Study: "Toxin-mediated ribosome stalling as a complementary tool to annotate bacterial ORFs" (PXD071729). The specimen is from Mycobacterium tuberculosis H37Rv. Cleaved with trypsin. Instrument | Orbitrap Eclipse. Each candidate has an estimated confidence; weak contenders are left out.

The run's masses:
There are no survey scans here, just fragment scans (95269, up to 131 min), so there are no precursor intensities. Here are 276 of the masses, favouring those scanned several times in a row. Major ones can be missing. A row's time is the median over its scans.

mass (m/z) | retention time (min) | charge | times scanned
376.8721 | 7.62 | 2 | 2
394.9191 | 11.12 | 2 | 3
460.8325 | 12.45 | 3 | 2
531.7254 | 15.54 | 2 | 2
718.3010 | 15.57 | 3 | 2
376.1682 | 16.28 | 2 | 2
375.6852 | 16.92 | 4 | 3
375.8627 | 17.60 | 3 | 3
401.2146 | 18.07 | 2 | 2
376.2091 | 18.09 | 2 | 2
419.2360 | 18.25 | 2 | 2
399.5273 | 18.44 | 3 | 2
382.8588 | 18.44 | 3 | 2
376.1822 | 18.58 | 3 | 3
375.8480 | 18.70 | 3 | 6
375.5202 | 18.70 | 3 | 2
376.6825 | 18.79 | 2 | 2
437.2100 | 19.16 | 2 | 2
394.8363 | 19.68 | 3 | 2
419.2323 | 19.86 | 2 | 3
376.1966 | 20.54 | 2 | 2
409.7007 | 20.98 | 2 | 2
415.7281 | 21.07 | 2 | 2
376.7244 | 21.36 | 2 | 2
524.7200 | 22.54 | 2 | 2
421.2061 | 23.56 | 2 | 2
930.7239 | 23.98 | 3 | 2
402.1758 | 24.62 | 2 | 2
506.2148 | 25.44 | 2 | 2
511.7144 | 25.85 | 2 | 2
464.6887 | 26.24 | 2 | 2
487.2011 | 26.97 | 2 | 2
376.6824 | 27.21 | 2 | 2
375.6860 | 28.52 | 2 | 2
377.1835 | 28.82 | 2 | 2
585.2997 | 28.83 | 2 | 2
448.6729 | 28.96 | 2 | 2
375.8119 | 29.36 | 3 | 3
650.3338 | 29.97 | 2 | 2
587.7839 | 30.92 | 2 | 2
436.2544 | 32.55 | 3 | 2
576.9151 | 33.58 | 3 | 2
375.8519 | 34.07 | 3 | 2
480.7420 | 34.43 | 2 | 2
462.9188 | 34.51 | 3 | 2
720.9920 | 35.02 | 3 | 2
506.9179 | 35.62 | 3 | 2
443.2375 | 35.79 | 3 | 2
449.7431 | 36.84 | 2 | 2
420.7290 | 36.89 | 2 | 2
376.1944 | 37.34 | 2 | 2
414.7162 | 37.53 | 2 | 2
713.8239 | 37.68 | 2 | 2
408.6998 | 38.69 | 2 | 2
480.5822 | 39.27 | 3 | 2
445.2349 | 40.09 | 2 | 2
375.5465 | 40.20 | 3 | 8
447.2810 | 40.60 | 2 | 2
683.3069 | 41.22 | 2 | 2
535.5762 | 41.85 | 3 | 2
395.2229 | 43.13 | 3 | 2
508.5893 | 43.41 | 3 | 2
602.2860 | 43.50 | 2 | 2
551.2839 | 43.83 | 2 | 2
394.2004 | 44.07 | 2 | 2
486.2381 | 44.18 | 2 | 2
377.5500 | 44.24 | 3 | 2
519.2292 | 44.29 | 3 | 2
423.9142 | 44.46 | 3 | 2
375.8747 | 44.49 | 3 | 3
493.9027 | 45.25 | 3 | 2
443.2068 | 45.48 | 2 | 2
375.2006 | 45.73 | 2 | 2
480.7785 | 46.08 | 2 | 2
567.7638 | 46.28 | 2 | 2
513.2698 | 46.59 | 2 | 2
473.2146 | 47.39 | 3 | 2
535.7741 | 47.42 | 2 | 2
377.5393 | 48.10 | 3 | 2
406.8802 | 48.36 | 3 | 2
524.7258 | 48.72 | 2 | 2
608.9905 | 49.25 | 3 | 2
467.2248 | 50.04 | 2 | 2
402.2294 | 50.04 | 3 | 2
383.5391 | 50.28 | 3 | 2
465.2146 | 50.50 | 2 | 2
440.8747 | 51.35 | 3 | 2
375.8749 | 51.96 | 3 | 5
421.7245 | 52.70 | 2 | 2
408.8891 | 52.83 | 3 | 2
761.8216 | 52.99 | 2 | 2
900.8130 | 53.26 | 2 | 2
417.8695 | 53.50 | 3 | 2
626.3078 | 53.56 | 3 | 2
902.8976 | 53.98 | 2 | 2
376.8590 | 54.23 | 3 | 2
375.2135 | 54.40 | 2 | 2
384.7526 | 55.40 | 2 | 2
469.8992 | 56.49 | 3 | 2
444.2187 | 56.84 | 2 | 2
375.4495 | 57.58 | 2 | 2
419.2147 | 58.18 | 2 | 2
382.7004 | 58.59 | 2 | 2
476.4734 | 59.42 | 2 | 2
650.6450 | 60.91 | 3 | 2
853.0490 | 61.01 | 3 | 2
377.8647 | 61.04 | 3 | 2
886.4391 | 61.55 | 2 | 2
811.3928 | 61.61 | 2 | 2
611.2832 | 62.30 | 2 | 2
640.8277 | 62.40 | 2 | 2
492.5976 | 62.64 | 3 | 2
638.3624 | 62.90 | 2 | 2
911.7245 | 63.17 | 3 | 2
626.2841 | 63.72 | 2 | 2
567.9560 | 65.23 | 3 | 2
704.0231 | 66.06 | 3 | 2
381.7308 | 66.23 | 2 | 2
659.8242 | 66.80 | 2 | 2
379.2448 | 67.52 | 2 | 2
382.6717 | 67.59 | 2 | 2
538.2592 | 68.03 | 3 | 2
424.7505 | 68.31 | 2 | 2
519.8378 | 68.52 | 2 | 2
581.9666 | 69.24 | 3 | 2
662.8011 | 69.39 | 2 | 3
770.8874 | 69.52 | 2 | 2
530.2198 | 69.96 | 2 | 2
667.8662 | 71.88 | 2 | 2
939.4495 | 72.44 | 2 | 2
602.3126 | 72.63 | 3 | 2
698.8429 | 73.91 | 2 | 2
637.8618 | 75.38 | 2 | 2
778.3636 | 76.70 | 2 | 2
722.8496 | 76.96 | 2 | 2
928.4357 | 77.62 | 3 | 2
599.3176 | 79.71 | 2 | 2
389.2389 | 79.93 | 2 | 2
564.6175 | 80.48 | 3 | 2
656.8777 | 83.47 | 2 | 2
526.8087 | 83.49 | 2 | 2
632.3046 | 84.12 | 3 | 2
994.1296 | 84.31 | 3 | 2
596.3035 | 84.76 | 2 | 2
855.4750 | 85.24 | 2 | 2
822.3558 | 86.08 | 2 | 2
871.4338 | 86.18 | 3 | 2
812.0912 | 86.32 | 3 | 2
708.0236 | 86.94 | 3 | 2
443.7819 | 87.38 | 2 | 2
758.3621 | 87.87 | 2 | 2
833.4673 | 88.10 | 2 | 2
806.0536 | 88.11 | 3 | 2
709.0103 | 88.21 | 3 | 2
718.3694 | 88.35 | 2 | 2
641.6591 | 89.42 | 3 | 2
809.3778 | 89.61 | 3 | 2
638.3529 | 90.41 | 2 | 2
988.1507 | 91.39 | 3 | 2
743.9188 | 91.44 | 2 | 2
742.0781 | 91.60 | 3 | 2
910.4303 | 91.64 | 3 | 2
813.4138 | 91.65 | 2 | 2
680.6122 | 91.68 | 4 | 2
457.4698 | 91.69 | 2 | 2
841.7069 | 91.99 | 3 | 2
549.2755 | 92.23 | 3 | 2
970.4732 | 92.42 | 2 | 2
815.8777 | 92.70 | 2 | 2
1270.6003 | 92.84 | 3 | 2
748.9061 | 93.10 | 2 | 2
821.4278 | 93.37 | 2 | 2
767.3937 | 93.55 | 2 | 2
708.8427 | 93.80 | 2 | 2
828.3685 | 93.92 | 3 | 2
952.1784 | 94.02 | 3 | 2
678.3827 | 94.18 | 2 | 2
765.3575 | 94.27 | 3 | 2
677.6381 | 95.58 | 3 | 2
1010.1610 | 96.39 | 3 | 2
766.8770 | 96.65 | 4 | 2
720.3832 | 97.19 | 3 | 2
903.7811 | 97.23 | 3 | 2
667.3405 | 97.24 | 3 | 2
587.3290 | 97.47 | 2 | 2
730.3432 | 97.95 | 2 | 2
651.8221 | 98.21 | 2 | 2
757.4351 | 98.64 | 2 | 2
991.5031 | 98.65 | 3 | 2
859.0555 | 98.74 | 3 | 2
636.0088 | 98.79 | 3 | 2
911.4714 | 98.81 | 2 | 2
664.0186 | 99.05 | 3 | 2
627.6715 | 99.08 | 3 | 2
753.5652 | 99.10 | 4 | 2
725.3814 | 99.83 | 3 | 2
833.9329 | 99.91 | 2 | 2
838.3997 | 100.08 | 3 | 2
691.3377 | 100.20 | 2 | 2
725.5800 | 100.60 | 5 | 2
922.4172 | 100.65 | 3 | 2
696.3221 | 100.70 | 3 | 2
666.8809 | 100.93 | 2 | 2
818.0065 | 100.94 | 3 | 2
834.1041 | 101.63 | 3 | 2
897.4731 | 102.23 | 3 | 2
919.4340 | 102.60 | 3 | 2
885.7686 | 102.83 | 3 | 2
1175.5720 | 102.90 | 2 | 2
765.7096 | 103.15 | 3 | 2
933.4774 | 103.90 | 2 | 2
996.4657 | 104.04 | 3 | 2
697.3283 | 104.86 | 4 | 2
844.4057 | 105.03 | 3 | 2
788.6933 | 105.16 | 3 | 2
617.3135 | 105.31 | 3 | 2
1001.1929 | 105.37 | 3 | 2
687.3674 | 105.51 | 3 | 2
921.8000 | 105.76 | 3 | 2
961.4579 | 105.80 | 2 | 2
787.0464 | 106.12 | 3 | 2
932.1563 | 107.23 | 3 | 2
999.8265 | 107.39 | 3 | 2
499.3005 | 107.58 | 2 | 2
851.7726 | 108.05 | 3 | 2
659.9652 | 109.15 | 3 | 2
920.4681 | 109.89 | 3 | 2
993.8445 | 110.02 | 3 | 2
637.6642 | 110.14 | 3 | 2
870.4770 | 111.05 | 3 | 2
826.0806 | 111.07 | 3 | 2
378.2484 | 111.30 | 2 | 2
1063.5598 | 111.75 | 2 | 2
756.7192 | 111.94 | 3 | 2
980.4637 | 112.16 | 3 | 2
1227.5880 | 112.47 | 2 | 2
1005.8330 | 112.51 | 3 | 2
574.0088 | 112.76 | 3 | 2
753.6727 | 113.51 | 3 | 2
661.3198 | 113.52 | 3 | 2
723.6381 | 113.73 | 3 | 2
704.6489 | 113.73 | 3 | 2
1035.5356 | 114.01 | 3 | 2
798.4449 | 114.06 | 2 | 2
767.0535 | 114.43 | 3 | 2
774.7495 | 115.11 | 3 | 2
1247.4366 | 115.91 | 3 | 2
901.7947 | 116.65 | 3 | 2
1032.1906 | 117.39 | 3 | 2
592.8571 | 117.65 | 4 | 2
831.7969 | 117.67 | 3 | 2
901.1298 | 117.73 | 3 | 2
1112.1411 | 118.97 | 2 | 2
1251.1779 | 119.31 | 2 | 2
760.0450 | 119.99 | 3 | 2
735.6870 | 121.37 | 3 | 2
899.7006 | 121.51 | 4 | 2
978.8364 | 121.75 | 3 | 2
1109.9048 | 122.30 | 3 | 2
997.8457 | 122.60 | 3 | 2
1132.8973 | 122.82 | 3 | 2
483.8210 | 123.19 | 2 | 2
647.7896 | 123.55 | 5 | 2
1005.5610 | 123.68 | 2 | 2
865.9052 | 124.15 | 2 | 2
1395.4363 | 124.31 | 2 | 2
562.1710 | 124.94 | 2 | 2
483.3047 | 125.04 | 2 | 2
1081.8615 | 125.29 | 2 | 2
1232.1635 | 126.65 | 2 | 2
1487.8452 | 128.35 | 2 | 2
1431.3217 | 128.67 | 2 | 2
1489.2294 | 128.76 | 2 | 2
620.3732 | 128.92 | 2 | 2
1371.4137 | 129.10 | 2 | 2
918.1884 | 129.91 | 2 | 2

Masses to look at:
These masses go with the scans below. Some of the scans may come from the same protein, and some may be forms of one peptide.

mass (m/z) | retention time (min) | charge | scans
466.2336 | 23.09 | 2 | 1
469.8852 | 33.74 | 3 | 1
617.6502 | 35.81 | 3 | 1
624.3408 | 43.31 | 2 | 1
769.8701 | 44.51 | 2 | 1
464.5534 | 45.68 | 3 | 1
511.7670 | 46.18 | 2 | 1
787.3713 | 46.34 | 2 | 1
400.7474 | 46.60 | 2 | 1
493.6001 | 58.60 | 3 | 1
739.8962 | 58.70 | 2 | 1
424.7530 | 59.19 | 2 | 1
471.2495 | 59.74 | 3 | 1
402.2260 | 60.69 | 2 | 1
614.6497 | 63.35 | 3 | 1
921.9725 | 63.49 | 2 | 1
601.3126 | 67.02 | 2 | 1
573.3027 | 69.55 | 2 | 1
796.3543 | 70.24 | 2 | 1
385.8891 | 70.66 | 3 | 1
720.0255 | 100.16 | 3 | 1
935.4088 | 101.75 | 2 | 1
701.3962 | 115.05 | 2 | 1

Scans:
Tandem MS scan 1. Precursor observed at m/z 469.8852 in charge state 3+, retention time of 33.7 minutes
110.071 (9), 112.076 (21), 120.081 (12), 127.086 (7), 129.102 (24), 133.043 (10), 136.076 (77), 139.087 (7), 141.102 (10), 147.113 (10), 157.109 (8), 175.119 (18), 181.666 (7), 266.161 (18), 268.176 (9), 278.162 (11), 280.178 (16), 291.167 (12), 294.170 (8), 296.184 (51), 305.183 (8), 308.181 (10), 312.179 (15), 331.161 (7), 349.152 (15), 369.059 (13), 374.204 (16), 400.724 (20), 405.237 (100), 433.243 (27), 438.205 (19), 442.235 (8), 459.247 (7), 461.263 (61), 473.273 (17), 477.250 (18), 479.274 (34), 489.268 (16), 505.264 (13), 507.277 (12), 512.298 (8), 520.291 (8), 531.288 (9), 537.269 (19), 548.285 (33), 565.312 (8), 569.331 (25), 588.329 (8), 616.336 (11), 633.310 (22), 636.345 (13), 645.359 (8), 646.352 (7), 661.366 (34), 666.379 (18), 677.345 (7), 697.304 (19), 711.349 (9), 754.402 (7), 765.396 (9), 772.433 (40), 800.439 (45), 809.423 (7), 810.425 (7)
Proposed peptide: KAYGGAYC[+57.0215]VM[+15.9949]GSK
Probability: 99%
Competing matches: none in contention
Source protein: Biotin-dependent acetyl-/propionyl-coenzyme A carboxylase beta5 subunit (accD5, P9WQH7)
Peak annotations: y1-H2O (129.102), immonium C(cam) (133.043), immonium Y (136.076), y1 (147.113), y3 (291.167), y6^2 (349.152), y4-CH4SO (374.204), y4 (438.205), y5-CH4SO (473.273), b5 (477.250), a6 (520.291), y5 (537.269), b6 (548.285), y6 (697.304), b7 (711.349)

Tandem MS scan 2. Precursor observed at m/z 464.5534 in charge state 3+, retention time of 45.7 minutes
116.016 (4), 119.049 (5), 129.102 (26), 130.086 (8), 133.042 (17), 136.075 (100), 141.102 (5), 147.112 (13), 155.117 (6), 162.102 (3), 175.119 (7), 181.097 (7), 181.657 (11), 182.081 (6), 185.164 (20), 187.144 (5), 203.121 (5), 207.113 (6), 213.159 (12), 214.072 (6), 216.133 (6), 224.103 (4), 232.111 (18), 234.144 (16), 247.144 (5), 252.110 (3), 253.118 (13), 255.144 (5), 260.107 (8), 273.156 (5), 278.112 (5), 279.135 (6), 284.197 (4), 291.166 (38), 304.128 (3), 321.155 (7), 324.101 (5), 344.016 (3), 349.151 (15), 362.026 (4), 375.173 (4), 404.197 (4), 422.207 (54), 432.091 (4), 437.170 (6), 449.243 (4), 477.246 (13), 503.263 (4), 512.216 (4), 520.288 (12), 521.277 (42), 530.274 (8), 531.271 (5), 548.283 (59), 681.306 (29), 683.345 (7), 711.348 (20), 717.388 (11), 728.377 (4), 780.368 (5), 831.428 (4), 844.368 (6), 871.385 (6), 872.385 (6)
Relative to scan 1, this peptide measures about 16.00 Da lighter. Shared peaks include scan 1's b5, b6, b7, y1 and y3. Shifted by that mass: that scan's y4 to 422.207, y5 to 521.277, y6 to 681.306.
Proposed peptide: KAYGGAYC[+57.0215]VMGSK
Probability: 99%
Competing matches: none in contention
Source protein: Biotin-dependent acetyl-/propionyl-coenzyme A carboxylase beta5 subunit (accD5, P9WQH7)
Peak annotations: y1-H2O (129.102), y1-NH3 (130.086), immonium C(cam) (133.042), immonium Y (136.075), y1 (147.112), y2-H2O (216.133), internal C[+57.0215]V-CO (232.111), y2 (234.144), internal C[+57.0215]V (260.107), y3-H2O (273.156), internal YGG (278.112), y3 (291.166), internal YC[+57.0215] (324.101), internal AYGG (349.151), internal VMGS (375.173), y4-H2O (404.197), y4 (422.207), b5 (477.246), y5-H2O (503.263), a6 (520.288), y5 (521.277), b6-H2O (530.274), b6 (548.283), y6 (681.306), b7 (711.348), y7 (844.368), b8 (871.385), b8 M+1 (872.385)

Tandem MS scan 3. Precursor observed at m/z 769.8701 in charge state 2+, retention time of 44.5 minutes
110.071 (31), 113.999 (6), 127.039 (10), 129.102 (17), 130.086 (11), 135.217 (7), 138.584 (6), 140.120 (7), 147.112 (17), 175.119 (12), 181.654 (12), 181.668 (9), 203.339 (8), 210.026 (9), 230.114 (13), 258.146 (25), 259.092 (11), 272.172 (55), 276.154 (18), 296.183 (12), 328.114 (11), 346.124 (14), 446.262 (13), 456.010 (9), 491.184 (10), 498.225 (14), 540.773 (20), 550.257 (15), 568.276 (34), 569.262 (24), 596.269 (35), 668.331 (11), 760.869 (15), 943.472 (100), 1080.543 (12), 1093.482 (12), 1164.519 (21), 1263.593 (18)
Proposed peptide: EESLHPVGEDAVEK
Probability: 99%
Competing matches: none in contention
Source protein: Biotin-dependent acetyl-/propionyl-coenzyme A carboxylase beta5 subunit (accD5, P9WQH7)
Peak annotations: immonium H (110.071), y1-H2O (129.102), y1-NH3 (130.086), y1 (147.112), y2-H2O (258.146), b2 (259.092), y2 (276.154), b3-H2O (328.114), b3 (346.124), y4 (446.262), y10^2 (540.773), a5 (568.276), internal PVGEDA (569.262), b5 (596.269), prec-H2O^2 (760.869), y9 (943.472), y10 (1080.543), b10 (1093.482), b11 (1164.519), b12 (1263.593)

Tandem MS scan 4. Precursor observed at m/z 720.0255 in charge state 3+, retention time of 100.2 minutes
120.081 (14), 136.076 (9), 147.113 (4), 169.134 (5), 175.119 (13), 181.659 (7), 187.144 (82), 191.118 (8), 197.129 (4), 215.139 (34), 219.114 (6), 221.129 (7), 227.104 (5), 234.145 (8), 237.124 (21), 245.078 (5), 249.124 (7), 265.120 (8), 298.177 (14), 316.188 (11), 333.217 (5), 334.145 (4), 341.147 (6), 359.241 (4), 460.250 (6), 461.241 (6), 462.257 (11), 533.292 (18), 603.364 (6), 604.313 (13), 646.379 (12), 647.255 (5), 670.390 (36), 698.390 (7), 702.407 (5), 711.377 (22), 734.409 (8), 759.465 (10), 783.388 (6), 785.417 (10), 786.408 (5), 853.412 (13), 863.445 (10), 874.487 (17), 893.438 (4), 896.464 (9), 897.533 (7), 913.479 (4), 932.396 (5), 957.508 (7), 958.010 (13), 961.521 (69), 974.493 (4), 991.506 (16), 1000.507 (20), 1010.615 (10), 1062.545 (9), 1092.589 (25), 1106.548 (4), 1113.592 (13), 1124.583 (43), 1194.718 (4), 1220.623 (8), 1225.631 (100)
Proposed peptide: TSASGDAGIDGIISQDPLGLDR
Probability: 90%
Competing matches: none in contention
Source protein: Probable restriction system protein Mrr (mrr, I6Y9K2)
Peak annotations: y1 (175.119), y4 (460.250), y6 (670.390), y7 (785.417), y8 (913.479), b11 (932.396), y9 (1000.507), y10 (1113.592)
Likely co-fragmented peptide: TLTYSDLLAEVSK, 2+, precursor 720.39. Ions: y1 (147.113), b2 (215.139), y2 (234.145), b3 (316.188), y4 (462.257), y5 (533.292), y6 (646.379), y7 (759.465), y8 (874.487), y9 (961.521), y10 (1124.583), y11 (1225.631)

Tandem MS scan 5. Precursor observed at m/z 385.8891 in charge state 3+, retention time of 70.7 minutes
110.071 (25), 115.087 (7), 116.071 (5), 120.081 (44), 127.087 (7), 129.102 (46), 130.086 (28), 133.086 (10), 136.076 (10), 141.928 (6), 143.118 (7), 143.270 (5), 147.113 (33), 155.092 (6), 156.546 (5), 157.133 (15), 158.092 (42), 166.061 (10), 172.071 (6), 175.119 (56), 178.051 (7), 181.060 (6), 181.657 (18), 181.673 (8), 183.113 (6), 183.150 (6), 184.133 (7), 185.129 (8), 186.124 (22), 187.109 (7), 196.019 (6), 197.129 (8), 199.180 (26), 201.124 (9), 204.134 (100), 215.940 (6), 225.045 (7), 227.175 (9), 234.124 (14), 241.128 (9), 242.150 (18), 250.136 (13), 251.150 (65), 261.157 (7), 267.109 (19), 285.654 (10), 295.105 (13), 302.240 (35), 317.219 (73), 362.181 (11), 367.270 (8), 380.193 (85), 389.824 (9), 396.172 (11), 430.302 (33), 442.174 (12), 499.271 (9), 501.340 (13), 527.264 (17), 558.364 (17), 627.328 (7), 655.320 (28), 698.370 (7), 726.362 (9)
Proposed peptide: IHEFAGALLGK
Probability: 99%
Competing matches: none in contention
Source protein: Probable restriction system protein Mrr (mrr, I6Y9K2)
Peak annotations: immonium H (110.071), immonium F (120.081), y1-H2O (129.102), y1-NH3 (130.086), y1 (147.113), internal AL-CO (157.133), internal AL (185.129), y2-H2O (186.124), y2-NH3 (187.109), internal LL-CO (199.180), y2 (204.134), internal LL (227.175), internal GAL (242.150), b2 (251.150), internal HE (267.109), y3 (317.219), b3-H2O (362.181), b3 (380.193), y4 (430.302), y5 (501.340), b4 (527.264), y6 (558.364), a6 (627.328), b6 (655.320), b7 (726.362)

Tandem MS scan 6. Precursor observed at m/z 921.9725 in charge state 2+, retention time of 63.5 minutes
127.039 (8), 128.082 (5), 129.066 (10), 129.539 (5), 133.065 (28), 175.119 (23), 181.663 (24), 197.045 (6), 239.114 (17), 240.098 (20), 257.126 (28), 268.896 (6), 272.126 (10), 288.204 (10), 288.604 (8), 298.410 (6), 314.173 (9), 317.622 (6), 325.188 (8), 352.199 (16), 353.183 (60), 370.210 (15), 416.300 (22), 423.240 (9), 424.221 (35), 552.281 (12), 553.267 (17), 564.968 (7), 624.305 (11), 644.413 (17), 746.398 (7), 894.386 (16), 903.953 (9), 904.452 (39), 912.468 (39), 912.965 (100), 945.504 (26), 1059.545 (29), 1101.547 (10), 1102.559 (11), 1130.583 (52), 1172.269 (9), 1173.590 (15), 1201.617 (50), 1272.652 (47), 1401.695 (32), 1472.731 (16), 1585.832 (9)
Proposed peptide: QQLAEAAANGEDIDKLR isolated at M+1
Probability: 99%
Competing matches: none in contention
Source protein: Biotin-dependent acetyl-/propionyl-coenzyme A carboxylase beta5 subunit (accD5, P9WQH7)
Peak annotations: y1 (175.119), b2-H2O (239.114), b2-NH3 (240.098), b2 (257.126), internal AEA (272.126), y2 (288.204), internal LAE (314.173), b3-H2O (352.199), b3-NH3 (353.183), b3 (370.210), y3 (416.300), b4-H2O (423.240), b4-NH3 (424.221), b5-H2O (552.281), b5-NH3 (553.267), b6-NH3 (624.305), y5 (644.413), prec-H2O^2 (912.468), prec-NH3^2 (912.965), y8 (945.504), y9 (1059.545), y10 (1130.583), y11 (1201.617), y12 (1272.652), y13 (1401.695), y14 (1472.731), y15 (1585.832)

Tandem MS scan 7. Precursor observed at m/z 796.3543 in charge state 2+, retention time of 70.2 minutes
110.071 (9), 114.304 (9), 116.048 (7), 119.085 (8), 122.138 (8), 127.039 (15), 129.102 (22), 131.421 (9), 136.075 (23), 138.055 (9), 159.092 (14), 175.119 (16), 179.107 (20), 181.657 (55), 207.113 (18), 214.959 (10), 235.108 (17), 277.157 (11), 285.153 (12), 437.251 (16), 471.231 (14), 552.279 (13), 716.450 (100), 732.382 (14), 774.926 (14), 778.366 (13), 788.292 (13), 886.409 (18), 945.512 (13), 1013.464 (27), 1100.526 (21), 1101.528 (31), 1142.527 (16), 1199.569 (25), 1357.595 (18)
Proposed peptide: YAASGEQDAFDYVR
Probability: 90%
Competing matches: none in contention
Source protein: Biotin-dependent acetyl-/propionyl-coenzyme A carboxylase beta5 subunit (accD5, P9WQH7)
Peak annotations: immonium Y (136.075), y1 (175.119), a2 (207.113), b2 (235.108), y3 (437.251), y4 (552.279), y8 (1013.464), y12 (1357.595)

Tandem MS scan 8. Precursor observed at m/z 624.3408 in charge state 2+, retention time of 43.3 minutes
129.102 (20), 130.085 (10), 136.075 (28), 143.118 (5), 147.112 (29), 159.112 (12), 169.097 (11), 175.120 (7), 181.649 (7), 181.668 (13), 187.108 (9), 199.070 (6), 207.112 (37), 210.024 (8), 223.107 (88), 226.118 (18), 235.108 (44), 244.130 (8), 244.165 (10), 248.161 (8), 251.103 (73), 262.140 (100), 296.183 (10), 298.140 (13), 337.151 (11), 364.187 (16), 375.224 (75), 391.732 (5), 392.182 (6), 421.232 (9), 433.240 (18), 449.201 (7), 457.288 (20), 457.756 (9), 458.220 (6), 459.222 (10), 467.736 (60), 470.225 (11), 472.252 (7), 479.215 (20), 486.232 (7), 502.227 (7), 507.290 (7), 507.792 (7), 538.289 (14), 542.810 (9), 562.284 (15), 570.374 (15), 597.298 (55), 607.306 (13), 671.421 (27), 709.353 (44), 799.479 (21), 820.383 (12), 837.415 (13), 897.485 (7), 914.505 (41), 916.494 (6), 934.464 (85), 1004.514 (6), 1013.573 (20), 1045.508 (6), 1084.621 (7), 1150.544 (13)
Proposed peptide: YAVDQTIGRPK
Probability: 99%
Competing matches: none in contention
Source protein: Probable restriction system protein Mrr (mrr, I6Y9K2)
Peak annotations: y1-H2O (129.102), y1-NH3 (130.085), immonium Y (136.075), y1 (147.112), a2 (207.112), b2 (235.108), y2 (244.165), y7-NH3^2 (391.732), b4 (449.201), y4 (457.288), y8^2 (457.756), y9^2 (507.290), y9^2 M+1 (507.792), y10^2 (542.810), y5 (570.374), y6 (671.421), y7 (799.479), y8-NH3 (897.485), y8 (914.505), b9 (1004.514), y9 (1013.573), y10 (1084.621)
Likely co-fragmented peptide: VSEPQFEGQTK, 2+, precursor 625.31. Ions: b2 (187.108), y2 (248.161), y4 (433.240), y5 (562.284), y6 (709.353), y7 (837.415), y8 (934.464), y10 (1150.544)

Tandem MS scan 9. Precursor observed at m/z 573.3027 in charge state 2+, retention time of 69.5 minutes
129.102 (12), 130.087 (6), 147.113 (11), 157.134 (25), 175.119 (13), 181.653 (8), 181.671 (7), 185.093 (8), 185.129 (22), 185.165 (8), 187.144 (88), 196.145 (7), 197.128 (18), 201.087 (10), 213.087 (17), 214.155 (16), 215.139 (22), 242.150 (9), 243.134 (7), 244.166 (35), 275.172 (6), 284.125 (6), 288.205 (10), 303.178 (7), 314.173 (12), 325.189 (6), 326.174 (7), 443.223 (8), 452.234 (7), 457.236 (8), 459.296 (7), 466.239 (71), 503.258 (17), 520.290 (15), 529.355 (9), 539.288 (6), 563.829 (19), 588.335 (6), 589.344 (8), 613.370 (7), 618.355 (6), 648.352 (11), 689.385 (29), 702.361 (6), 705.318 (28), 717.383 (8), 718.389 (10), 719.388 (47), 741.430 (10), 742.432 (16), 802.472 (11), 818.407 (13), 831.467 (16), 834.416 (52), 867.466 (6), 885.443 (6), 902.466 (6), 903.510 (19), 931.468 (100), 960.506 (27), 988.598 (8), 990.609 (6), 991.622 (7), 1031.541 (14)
Proposed peptide: TIPDAQTLMR
Probability: 99%
Competing matches: none in contention
Source protein: Probable restriction system protein Mrr (mrr, I6Y9K2)
Peak annotations: y1 (175.119), internal PD-CO (185.093), a2 (187.144), b2-H2O (197.128), internal PD (213.087), b2 (215.139), internal PDA (284.125), internal IPD (326.174), y8-H2O^2 (457.236), y8^2 (466.239), y4 (520.290), y5 (648.352), y6-NH3 (702.361), y6 (719.388), y7 (834.416), y8 (931.468)

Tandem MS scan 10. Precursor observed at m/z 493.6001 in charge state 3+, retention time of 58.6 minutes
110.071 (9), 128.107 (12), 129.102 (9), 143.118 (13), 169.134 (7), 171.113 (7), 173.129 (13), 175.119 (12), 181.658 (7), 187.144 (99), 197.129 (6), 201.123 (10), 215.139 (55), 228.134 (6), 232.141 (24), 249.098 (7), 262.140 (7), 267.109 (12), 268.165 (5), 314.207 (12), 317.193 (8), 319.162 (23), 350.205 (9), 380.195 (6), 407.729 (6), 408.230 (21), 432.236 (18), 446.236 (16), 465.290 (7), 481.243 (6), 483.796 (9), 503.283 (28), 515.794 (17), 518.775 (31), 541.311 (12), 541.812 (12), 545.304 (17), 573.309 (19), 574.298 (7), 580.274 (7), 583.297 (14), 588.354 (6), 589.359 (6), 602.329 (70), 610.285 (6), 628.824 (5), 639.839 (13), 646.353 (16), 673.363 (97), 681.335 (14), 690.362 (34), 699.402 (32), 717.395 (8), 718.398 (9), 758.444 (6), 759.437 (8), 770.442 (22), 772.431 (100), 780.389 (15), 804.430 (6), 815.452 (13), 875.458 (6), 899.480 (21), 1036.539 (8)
Proposed peptide: VTIEHEAPVALGDK
Probability: 99%
Competing matches: none in contention
Source protein: Conserved protein (Rv0466, O53751)
Peak annotations: immonium H (110.071), y1-H2O (129.102), a2 (173.129), b2 (201.123), y2 (262.140), internal APV (268.165), b3 (314.207), y3 (319.162), y7^2 (350.205), internal IEH (380.195), internal TIEH (481.243), y5 (503.283), y10^2 (518.775), y11^2 (583.297), y12^2 (639.839), y13^2 (690.362), y7 (699.402), y8 (770.442), b7 (780.389), y9 (899.480), y10 (1036.539)
Likely co-fragmented peptide: TLVAGVVDGR, 2+, precursor 493.79. Ions: y1 (175.119), b2 (215.139), y2 (232.141), y4 (446.236), y5 (545.304), y6 (602.329), y7 (673.363), y8 (772.431)

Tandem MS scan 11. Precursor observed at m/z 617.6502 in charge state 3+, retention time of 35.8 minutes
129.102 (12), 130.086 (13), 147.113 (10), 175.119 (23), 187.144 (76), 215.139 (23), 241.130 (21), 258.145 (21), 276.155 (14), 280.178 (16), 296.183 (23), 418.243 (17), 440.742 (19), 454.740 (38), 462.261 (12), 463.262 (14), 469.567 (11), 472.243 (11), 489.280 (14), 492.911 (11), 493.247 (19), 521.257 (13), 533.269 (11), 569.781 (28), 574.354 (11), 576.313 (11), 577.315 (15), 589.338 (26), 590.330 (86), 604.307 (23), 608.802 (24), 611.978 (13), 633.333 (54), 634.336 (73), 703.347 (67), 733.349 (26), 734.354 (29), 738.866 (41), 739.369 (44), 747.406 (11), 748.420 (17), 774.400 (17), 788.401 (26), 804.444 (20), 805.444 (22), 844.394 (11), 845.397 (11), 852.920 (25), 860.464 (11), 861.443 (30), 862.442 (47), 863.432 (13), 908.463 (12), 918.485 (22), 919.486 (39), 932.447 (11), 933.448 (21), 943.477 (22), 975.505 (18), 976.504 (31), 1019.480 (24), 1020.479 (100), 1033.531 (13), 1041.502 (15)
Against scan 3, the neutral mass is about 312.20 Da heavier. The peaks in common include that scan's y1, y2 and y9.
Proposed peptide: RREESLHPVGEDAVEK
Probability: 90%
Competing matches: none in contention
Source protein: Biotin-dependent acetyl-/propionyl-coenzyme A carboxylase beta5 subunit (accD5, P9WQH7)
Peak annotations: y1-H2O (129.102), y1-NH3 (130.086), y1 (147.113), y2-H2O (258.145), y2 (276.155), b2-NH3 (296.183), b7^2 (454.740), y9^2 (472.243), prec-NH3^3 (611.978), b12^2 (703.347), b13^2 (738.866), b13^2 M+1 (739.369), b14^2 (788.401), b15^2 (852.920), y9 (943.477)

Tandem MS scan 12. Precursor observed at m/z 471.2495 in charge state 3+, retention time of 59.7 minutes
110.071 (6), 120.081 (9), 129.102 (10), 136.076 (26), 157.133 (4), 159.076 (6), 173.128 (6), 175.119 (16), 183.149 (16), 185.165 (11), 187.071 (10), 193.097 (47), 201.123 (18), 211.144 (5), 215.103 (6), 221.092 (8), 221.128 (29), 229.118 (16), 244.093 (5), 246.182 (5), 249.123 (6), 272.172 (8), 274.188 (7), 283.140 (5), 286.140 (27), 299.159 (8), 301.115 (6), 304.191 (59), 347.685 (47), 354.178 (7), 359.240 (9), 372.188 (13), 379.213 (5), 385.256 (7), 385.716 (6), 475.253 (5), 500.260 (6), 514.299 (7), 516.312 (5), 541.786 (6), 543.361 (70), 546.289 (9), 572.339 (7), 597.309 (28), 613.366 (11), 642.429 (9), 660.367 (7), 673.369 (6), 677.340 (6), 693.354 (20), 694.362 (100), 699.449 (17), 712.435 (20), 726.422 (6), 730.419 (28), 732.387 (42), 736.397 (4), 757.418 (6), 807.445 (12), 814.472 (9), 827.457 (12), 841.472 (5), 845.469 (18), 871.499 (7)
Proposed peptide: GYVDAVIPPSHTR
Probability: 99%
Competing matches: none in contention
Source protein: Biotin-dependent acetyl-/propionyl-coenzyme A carboxylase beta5 subunit (accD5, P9WQH7)
Peak annotations: immonium H (110.071), immonium Y (136.076), y1 (175.119), a2 (193.097), b2 (221.092), internal VDA (286.140), y5^2 (299.159), y6^2 (347.685), y4 (500.260), y5 (597.309), y6-NH3 (677.340), y6 (694.362), y7 (807.445)
Likely co-fragmented peptide: AGDGVAILAR, 2+, precursor 471.77. Ions: b3 (244.093), b4 (301.115), y3 (359.240), y5 (543.361), y6 (642.429), y7 (699.449), y8 (814.472), y9 (871.499)

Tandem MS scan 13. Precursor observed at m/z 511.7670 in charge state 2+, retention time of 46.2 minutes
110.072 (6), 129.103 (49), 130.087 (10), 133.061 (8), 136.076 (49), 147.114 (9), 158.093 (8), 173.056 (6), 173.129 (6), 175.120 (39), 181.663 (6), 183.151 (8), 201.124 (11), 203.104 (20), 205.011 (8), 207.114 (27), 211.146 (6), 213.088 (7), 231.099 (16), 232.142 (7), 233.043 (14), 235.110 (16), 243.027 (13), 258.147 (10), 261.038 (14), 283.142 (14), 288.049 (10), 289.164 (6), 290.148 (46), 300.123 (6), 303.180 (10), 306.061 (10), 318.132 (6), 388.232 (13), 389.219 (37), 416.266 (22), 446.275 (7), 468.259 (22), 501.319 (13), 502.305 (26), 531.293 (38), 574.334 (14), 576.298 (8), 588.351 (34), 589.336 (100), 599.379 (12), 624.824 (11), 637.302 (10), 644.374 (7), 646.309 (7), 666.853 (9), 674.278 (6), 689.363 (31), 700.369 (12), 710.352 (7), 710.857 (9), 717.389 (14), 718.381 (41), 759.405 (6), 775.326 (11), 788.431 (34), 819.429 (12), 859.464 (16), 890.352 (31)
Relative to scan 8, the neutral mass is about 225.15 Da lighter. Shared peaks include scan 8's b2. Moved by the same mass: that scan's y4 to 232.142 (y2 here), y6 to 446.275 (y4 here), y7 to 574.334 (y5 here), y8 to 689.363 (y6 here), y9 to 788.431 (y7 here).
Proposed peptide: YAVDQTIGR
Probability: 99%
Competing matches: none in contention
Source protein: Probable restriction system protein Mrr (mrr, I6Y9K2)
Peak annotations: immonium Y (136.076), y1-NH3 (158.093), y1 (175.120), a2 (207.114), y2 (232.142), b2 (235.110), y4 (446.275), y5 (574.334), y6 (689.363), y7 (788.431), y8 (859.464)

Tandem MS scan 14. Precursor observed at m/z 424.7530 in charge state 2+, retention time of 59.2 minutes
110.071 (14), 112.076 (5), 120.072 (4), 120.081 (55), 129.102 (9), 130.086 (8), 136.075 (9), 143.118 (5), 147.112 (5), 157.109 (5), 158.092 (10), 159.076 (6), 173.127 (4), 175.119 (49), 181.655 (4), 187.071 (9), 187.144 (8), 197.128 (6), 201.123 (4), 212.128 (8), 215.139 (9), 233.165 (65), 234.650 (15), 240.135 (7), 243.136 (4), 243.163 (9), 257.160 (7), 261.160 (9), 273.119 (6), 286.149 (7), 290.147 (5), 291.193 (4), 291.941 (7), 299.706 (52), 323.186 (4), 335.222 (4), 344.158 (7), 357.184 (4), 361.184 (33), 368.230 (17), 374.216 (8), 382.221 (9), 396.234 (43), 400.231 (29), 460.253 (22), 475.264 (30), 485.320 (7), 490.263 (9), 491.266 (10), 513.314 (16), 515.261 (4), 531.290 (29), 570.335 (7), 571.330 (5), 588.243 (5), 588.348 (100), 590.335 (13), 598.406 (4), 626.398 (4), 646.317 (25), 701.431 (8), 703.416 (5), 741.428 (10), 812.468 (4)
Proposed peptide: FILTAQR
Probability: 90%
Competing matches: none in contention
Source protein: Uncharacterized HTH-type transcriptional regulator Rv1828 (Rv1828, P9WME7)
Peak annotations: immonium F (120.081), y1-H2O (157.109), y1-NH3 (158.092), y1 (175.119), a2 (233.165), b2 (261.160), y2-NH3 (286.149), y3 (374.216), y4 (475.264), y5-H2O (570.335), y5 (588.348), y6 (701.431)
Likely co-fragmented peptide: RKDLLDAVADR, 3+, precursor 424.57. Ions: y2 (290.147), y3 (361.184), b3 (400.231), y4 (460.253), b4 (513.314), y5 (531.290), b5 (626.398), y6 (646.317), b6 (741.428), b7 (812.468)

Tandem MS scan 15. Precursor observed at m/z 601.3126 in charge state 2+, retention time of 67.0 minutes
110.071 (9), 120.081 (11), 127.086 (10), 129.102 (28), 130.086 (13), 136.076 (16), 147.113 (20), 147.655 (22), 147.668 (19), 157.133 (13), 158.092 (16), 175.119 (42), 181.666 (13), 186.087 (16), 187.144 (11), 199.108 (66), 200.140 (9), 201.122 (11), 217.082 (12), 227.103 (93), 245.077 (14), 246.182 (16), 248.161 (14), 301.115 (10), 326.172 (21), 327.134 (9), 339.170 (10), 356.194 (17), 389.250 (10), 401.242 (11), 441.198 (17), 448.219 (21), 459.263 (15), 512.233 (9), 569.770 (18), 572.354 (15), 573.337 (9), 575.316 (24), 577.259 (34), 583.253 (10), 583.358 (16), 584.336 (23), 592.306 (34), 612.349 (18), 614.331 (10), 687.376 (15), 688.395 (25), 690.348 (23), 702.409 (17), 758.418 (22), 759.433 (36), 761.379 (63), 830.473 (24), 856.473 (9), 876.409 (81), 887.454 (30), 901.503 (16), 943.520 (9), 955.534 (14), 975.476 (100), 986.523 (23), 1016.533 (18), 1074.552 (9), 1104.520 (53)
Proposed peptide: NADAAAIADTLR
Probability: 99%
Competing matches: none in contention
Source protein: DNA 3'-5' helicase (Rv3201c, O53347)
Peak annotations: a2 (158.092), y1 (175.119), b2 (186.087), b3 (301.115), y3 (389.250), y5 (575.316), prec-H2O^2 (592.306), y6 (688.395), y7 (759.433), y8 (830.473), y9 (901.503), y10 (1016.533)

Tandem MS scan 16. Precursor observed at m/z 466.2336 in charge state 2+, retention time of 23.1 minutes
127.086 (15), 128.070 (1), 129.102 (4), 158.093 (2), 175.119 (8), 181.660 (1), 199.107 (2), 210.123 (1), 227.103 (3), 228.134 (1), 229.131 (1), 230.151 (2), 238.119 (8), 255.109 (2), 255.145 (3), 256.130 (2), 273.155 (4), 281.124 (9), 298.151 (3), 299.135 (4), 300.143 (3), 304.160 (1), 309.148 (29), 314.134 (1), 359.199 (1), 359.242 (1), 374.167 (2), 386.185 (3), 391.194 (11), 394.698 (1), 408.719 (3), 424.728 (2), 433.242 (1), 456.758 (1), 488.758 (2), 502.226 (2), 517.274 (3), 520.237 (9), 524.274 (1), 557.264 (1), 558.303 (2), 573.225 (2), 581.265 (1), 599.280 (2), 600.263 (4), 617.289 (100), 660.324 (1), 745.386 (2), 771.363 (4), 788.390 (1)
Proposed peptide: DRADDLAR
Probability: 90%
Competing matches: none in contention
Source protein: Uncharacterized HTH-type transcriptional regulator Rv1828 (Rv1828, P9WME7)
Peak annotations: y1-NH3 (158.093), y1 (175.119), y2-NH3 (229.131), b2-NH3 (255.109), y3 (359.242), y7^2 (408.719), b5 (573.225), y6 (660.324)

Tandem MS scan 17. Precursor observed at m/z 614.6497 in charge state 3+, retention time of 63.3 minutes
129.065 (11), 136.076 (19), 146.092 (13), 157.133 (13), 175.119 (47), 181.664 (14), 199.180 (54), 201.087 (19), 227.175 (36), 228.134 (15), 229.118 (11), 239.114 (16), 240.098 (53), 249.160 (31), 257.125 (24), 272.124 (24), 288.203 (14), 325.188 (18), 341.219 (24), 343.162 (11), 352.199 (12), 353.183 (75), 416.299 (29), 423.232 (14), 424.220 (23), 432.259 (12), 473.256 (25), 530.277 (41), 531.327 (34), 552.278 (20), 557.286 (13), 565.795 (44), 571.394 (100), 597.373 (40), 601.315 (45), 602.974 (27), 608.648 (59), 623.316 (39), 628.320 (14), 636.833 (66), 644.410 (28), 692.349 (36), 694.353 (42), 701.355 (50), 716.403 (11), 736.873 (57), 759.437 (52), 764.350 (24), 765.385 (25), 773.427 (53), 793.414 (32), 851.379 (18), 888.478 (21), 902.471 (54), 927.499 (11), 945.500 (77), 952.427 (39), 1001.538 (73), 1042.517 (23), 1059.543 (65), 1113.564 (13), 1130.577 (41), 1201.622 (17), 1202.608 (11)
Proposed peptide: QQLAEAAANGEDIDKLR
Probability: 99%
Competing matches: none in contention
Source protein: Biotin-dependent acetyl-/propionyl-coenzyme A carboxylase beta5 subunit (accD5, P9WQH7)
Peak annotations: y1 (175.119), internal AE (201.087), internal DI (229.118), b2-H2O (239.114), b2-NH3 (240.098), b2 (257.125), internal AEA (272.124), y2 (288.203), internal AEAA (343.162), b3-H2O (352.199), b3-NH3 (353.183), y3 (416.299), b4-H2O (423.232), b4-NH3 (424.220), y8^2 (473.256), y9^2 (530.277), y4 (531.327), b5-H2O (552.278), y10-NH3^2 (557.286), y10^2 (565.795), y11^2 (601.315), prec-H2O^3 (608.648), b6-H2O (623.316), y12-NH3^2 (628.320), y12^2 (636.833), y5 (644.410), y13-H2O^2 (692.349), b7-H2O (694.353), y13^2 (701.355), y14^2 (736.873), y6 (759.437), b8-H2O (765.385), y15^2 (793.414), y7 (888.478), y8-H2O (927.499), y8 (945.500), y9-NH3 (1042.517), y9 (1059.543), y10-NH3 (1113.564), y10 (1130.577), y11 (1201.622)
Likely co-fragmented peptide: LIVEGNAVTGVR, 2+, precursor 614.36. Ions: b2 (227.175), y4 (432.259), y7 (716.403), y8 (773.427), y9 (902.471), y10 (1001.538)

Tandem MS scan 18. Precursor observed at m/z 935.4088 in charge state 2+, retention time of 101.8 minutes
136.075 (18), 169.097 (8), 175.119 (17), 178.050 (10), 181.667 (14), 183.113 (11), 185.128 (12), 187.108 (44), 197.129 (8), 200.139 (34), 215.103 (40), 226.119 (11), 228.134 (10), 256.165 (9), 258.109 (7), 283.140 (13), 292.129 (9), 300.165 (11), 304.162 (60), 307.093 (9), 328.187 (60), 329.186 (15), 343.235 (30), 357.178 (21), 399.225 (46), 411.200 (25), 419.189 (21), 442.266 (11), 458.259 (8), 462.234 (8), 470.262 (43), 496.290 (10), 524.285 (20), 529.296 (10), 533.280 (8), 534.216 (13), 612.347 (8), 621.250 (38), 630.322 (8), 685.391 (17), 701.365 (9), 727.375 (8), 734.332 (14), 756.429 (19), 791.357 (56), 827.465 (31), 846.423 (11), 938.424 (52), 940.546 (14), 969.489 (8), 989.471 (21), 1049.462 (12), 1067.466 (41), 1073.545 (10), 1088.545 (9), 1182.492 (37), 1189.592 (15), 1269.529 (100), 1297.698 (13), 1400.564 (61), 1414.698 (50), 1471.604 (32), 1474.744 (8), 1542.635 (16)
Proposed peptide: DVIAAMSDEFGLSDDER
Probability: 99%
Competing matches: none in contention
Source protein: Probable restriction system protein Mrr (mrr, I6Y9K2)
Peak annotations: y1 (175.119), internal IA (185.128), a2 (187.108), b2 (215.103), internal IAA (256.165), y2 (304.162), b3 (328.187), b4 (399.225), y3 (419.189), a5 (442.266), b5 (470.262), y4 (534.216), y5 (621.250), y6 (734.332), y7 (791.357), y8 (938.424), y9-H2O (1049.462), y9 (1067.466), y10 (1182.492), y11 (1269.529), y12 (1400.564), y13 (1471.604), y14 (1542.635)

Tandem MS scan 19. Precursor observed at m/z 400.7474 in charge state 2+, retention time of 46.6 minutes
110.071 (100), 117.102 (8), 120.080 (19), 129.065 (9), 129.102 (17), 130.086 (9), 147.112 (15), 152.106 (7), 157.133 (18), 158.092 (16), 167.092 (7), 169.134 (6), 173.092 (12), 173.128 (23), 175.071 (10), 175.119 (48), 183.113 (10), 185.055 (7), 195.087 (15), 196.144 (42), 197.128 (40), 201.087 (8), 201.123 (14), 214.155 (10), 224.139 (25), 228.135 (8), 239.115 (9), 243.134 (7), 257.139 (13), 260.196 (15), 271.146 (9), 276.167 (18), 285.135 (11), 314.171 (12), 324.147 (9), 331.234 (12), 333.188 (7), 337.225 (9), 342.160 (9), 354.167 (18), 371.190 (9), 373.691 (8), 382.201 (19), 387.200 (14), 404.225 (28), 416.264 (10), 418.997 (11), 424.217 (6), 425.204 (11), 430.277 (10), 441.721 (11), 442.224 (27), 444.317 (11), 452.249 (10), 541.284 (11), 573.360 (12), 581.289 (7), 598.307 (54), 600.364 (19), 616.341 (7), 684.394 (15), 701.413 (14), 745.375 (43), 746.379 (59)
Proposed peptide: VQELAIK
Probability: 90%
Competing matches: none in contention
Source protein: Biotin-dependent acetyl-/propionyl-coenzyme A carboxylase beta5 subunit (accD5, P9WQH7)
Peak annotations: y1-H2O (129.102), y1-NH3 (130.086), y1 (147.112), b2 (228.135), y2 (260.196), y3 (331.234), y4 (444.317), b4-H2O (452.249), y5 (573.360), y6-NH3 (684.394), y6 (701.413)
Likely co-fragmented peptide: QLLDSGTHFGHQTR, 4+, precursor 399.95. Ions: y1 (175.119), y2 (276.167), y3 (404.225), y4 (541.284), y5 (598.307), y6 (745.375)

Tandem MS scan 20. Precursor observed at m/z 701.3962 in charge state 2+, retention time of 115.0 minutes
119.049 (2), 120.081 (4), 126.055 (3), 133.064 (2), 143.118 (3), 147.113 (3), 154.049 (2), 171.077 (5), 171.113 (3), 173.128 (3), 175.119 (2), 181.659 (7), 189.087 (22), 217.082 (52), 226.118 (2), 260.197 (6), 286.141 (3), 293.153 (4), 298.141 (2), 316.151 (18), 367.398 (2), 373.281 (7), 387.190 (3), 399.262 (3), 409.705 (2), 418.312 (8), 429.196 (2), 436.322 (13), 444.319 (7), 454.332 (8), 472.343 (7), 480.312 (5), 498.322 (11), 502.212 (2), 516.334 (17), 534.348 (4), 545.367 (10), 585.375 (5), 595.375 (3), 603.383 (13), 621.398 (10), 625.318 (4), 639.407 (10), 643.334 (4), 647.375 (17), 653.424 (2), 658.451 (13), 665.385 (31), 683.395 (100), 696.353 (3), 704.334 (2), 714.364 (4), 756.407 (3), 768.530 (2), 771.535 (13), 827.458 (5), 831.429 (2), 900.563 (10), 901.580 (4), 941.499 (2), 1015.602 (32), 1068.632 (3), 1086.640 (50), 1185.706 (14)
Proposed peptide: SEVADELLTALLK
Probability: 99%
Competing matches: none in contention
Source protein: Uncharacterized HTH-type transcriptional regulator Rv1828 (Rv1828, P9WME7)
Peak annotations: internal VA-CO (143.118), y1 (147.113), internal VA (171.113), a2 (189.087), b2 (217.082), y2 (260.197), internal VAD (286.141), b3-H2O (298.141), b3 (316.151), y3 (373.281), b4 (387.190), internal LLTA (399.262), internal ADEL (429.196), y4 (444.319), b5 (502.212), y5 (545.367), y6 (658.451), y7 (771.535), y9 (1015.602), y10-H2O (1068.632), y10 (1086.640), y11 (1185.706)

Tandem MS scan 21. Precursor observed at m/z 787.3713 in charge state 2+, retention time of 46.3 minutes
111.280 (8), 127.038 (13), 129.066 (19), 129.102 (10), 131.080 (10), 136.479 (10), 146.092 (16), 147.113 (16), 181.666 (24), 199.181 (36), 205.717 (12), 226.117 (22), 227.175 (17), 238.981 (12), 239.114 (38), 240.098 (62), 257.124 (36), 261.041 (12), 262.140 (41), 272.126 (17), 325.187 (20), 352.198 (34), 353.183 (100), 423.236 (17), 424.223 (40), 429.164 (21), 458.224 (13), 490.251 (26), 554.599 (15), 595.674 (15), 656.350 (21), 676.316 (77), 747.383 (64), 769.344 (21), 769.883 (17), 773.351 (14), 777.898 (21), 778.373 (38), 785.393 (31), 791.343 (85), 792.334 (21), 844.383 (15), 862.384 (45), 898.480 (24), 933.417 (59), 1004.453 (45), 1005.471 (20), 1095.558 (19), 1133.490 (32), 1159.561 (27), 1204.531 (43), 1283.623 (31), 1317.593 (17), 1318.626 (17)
Relative to scan 17, this peptide measures about 268.20 Da lighter. The peaks in common include scan 17's b2. Shifted by that mass: that scan's y9 to 791.343 (y7 here), y10 to 862.384 (y8 here), y11 to 933.417 (y9 here).
Proposed peptide: QQLAEAAAN[+0.9840]GEDIDK
Probability: 99%
Competing matches: none in contention
Source protein: Biotin-dependent acetyl-/propionyl-coenzyme A carboxylase beta5 subunit (accD5, P9WQH7)
Peak annotations: y1-H2O (129.102), y1 (147.113), b2-H2O (239.114), b2-NH3 (240.098), b2 (257.124), y2 (262.140), internal AEA (272.126), b3-H2O (352.198), b3-NH3 (353.183), b4-H2O (423.236), b4-NH3 (424.223), y4 (490.251), y6 (676.316), prec-H2O^2 (778.373), y7 (791.343), y8 (862.384), y9 (933.417), y10 (1004.453), y11 (1133.490), y12 (1204.531)

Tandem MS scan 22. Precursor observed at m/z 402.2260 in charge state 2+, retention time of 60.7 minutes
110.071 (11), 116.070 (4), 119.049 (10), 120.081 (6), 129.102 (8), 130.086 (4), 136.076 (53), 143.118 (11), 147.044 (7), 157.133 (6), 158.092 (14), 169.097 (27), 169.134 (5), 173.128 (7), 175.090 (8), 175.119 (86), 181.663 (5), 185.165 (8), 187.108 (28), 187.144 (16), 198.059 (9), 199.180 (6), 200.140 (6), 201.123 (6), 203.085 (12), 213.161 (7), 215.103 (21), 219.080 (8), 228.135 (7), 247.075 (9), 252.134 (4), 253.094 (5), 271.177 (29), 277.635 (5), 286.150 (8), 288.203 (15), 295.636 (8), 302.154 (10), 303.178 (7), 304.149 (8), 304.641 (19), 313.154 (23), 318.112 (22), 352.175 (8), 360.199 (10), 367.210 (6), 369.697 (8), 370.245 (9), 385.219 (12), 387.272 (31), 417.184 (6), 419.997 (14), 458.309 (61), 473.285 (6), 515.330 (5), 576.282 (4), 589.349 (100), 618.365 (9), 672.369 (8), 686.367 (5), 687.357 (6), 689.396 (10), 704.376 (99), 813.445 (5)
Proposed peptide: VDMAVLR
Probability: 99%
Competing matches: none in contention
Source protein: Probable restriction system protein Mrr (mrr, I6Y9K2)
Peak annotations: y1-NH3 (158.092), internal MA-CO (175.090), y1 (175.119), internal VL-CO (185.165), a2 (187.108), internal MA (203.085), internal VL (213.161), b2 (215.103), internal DM-CO (219.080), internal DM (247.075), y2-NH3 (271.177), y2 (288.203), internal MAV (302.154), internal DMA (318.112), y3-NH3 (370.245), y3 (387.272), b4 (417.184), y4 (458.309), y5 (589.349), y6-H2O (686.367), y6-NH3 (687.357), y6 (704.376)

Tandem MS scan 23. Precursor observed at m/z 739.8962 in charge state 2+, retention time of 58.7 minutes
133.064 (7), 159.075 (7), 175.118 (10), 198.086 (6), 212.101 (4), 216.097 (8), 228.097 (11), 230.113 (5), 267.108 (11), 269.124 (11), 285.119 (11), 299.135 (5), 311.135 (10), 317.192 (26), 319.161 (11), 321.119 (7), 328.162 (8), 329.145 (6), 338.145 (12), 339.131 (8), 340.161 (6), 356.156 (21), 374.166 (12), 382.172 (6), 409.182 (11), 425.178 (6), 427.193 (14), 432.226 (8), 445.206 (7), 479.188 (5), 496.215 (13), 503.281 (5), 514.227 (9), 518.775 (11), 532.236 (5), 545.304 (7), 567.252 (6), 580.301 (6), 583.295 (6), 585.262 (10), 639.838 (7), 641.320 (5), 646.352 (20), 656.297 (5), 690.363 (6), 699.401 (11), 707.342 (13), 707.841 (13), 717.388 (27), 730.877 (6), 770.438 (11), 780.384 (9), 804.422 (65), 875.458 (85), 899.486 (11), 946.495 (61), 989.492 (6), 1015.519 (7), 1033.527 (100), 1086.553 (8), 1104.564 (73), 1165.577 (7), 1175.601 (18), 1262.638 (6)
The same neutral mass as scan 10, at another charge and at about the same time. The peaks in common include that scan's y5, y7, y8, y9, y10^2, y11^2, y12^2 and y13^2.
Proposed peptide: VTIEHEAPVALGDK
Probability: 90%
Competing matches: none in contention
Source protein: Conserved protein (Rv0466, O53751)
Peak annotations: y3 (319.161), y5 (503.281), y10^2 (518.775), b5 (580.301), y11^2 (583.295), y12^2 (639.838), y13^2 (690.363), y7 (699.401), prec-H2O^2 (730.877), y8 (770.438), b7 (780.384), y9 (899.486), y11 (1165.577)
Likely co-fragmented peptide: GASSAASAASATIDAAR, 2+, precursor 739.37. Ions: y1 (175.118), b3 (216.097), y3 (317.192), b5 (374.166), b6 (445.206), b7 (532.236), y5 (545.304), y6 (646.352), y7 (717.388), y8 (804.422), y9 (875.458), y10 (946.495), y11 (1033.527), y12 (1104.564), y13 (1175.601), y14 (1262.638)

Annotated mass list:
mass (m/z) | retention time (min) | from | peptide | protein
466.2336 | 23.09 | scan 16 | DRADDLAR | Rv1828
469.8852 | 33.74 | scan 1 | KAYGGAYC[+57.0215]VM[+15.9949]GSK | accD5
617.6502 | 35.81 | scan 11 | RREESLHPVGEDAVEK | accD5
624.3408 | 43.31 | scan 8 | YAVDQTIGRPK | mrr
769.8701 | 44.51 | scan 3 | EESLHPVGEDAVEK | accD5
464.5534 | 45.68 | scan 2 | KAYGGAYC[+57.0215]VMGSK | accD5
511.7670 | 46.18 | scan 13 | YAVDQTIGR | mrr
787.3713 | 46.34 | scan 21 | QQLAEAAAN[+0.9840]GEDIDK | accD5
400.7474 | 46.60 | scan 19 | VQELAIK | accD5
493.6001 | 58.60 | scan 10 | VTIEHEAPVALGDK | Conserved protein (O53751)
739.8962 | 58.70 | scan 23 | VTIEHEAPVALGDK | Conserved protein (O53751)
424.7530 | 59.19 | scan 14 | FILTAQR | Rv1828
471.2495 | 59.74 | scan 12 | GYVDAVIPPSHTR | accD5
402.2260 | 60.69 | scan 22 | VDMAVLR | mrr
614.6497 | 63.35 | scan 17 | QQLAEAAANGEDIDKLR | accD5
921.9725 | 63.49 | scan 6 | QQLAEAAANGEDIDKLR isolated at M+1 | accD5
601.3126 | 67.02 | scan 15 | NADAAAIADTLR | DNA 3'-5' helicase (O53347)
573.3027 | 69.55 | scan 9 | TIPDAQTLMR | mrr
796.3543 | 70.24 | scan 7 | YAASGEQDAFDYVR | accD5
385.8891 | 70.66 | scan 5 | IHEFAGALLGK | mrr
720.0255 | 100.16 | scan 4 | TSASGDAGIDGIISQDPLGLDR | mrr
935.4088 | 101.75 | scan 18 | DVIAAMSDEFGLSDDER | mrr
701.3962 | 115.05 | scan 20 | SEVADELLTALLK | Rv1828

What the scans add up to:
- Scans 1, 2, 3, 6, 7, 11, 12, 17, 19 and 21: 8 peptides of Biotin-dependent acetyl-/propionyl-coenzyme A carboxylase beta5 subunit (accD5, P9WQH7). These scans cover residues 35-50, 135-141, 250-263, 430-442, 472-488 and 509-521 of its 548 residues.
- Scans 4, 5, 8, 9, 13, 18 and 22: 7 peptides of Probable restriction system protein Mrr (mrr, I6Y9K2). These scans cover residues 2-11, 27-43, 97-103, 190-211 and 219-240 of its 306 residues.
- Scans 14, 16 and 20: 3 peptides of Uncharacterized HTH-type transcriptional regulator Rv1828 (Rv1828, P9WME7). These scans cover residues 64-70, 137-149 and 216-223 of its 247 residues.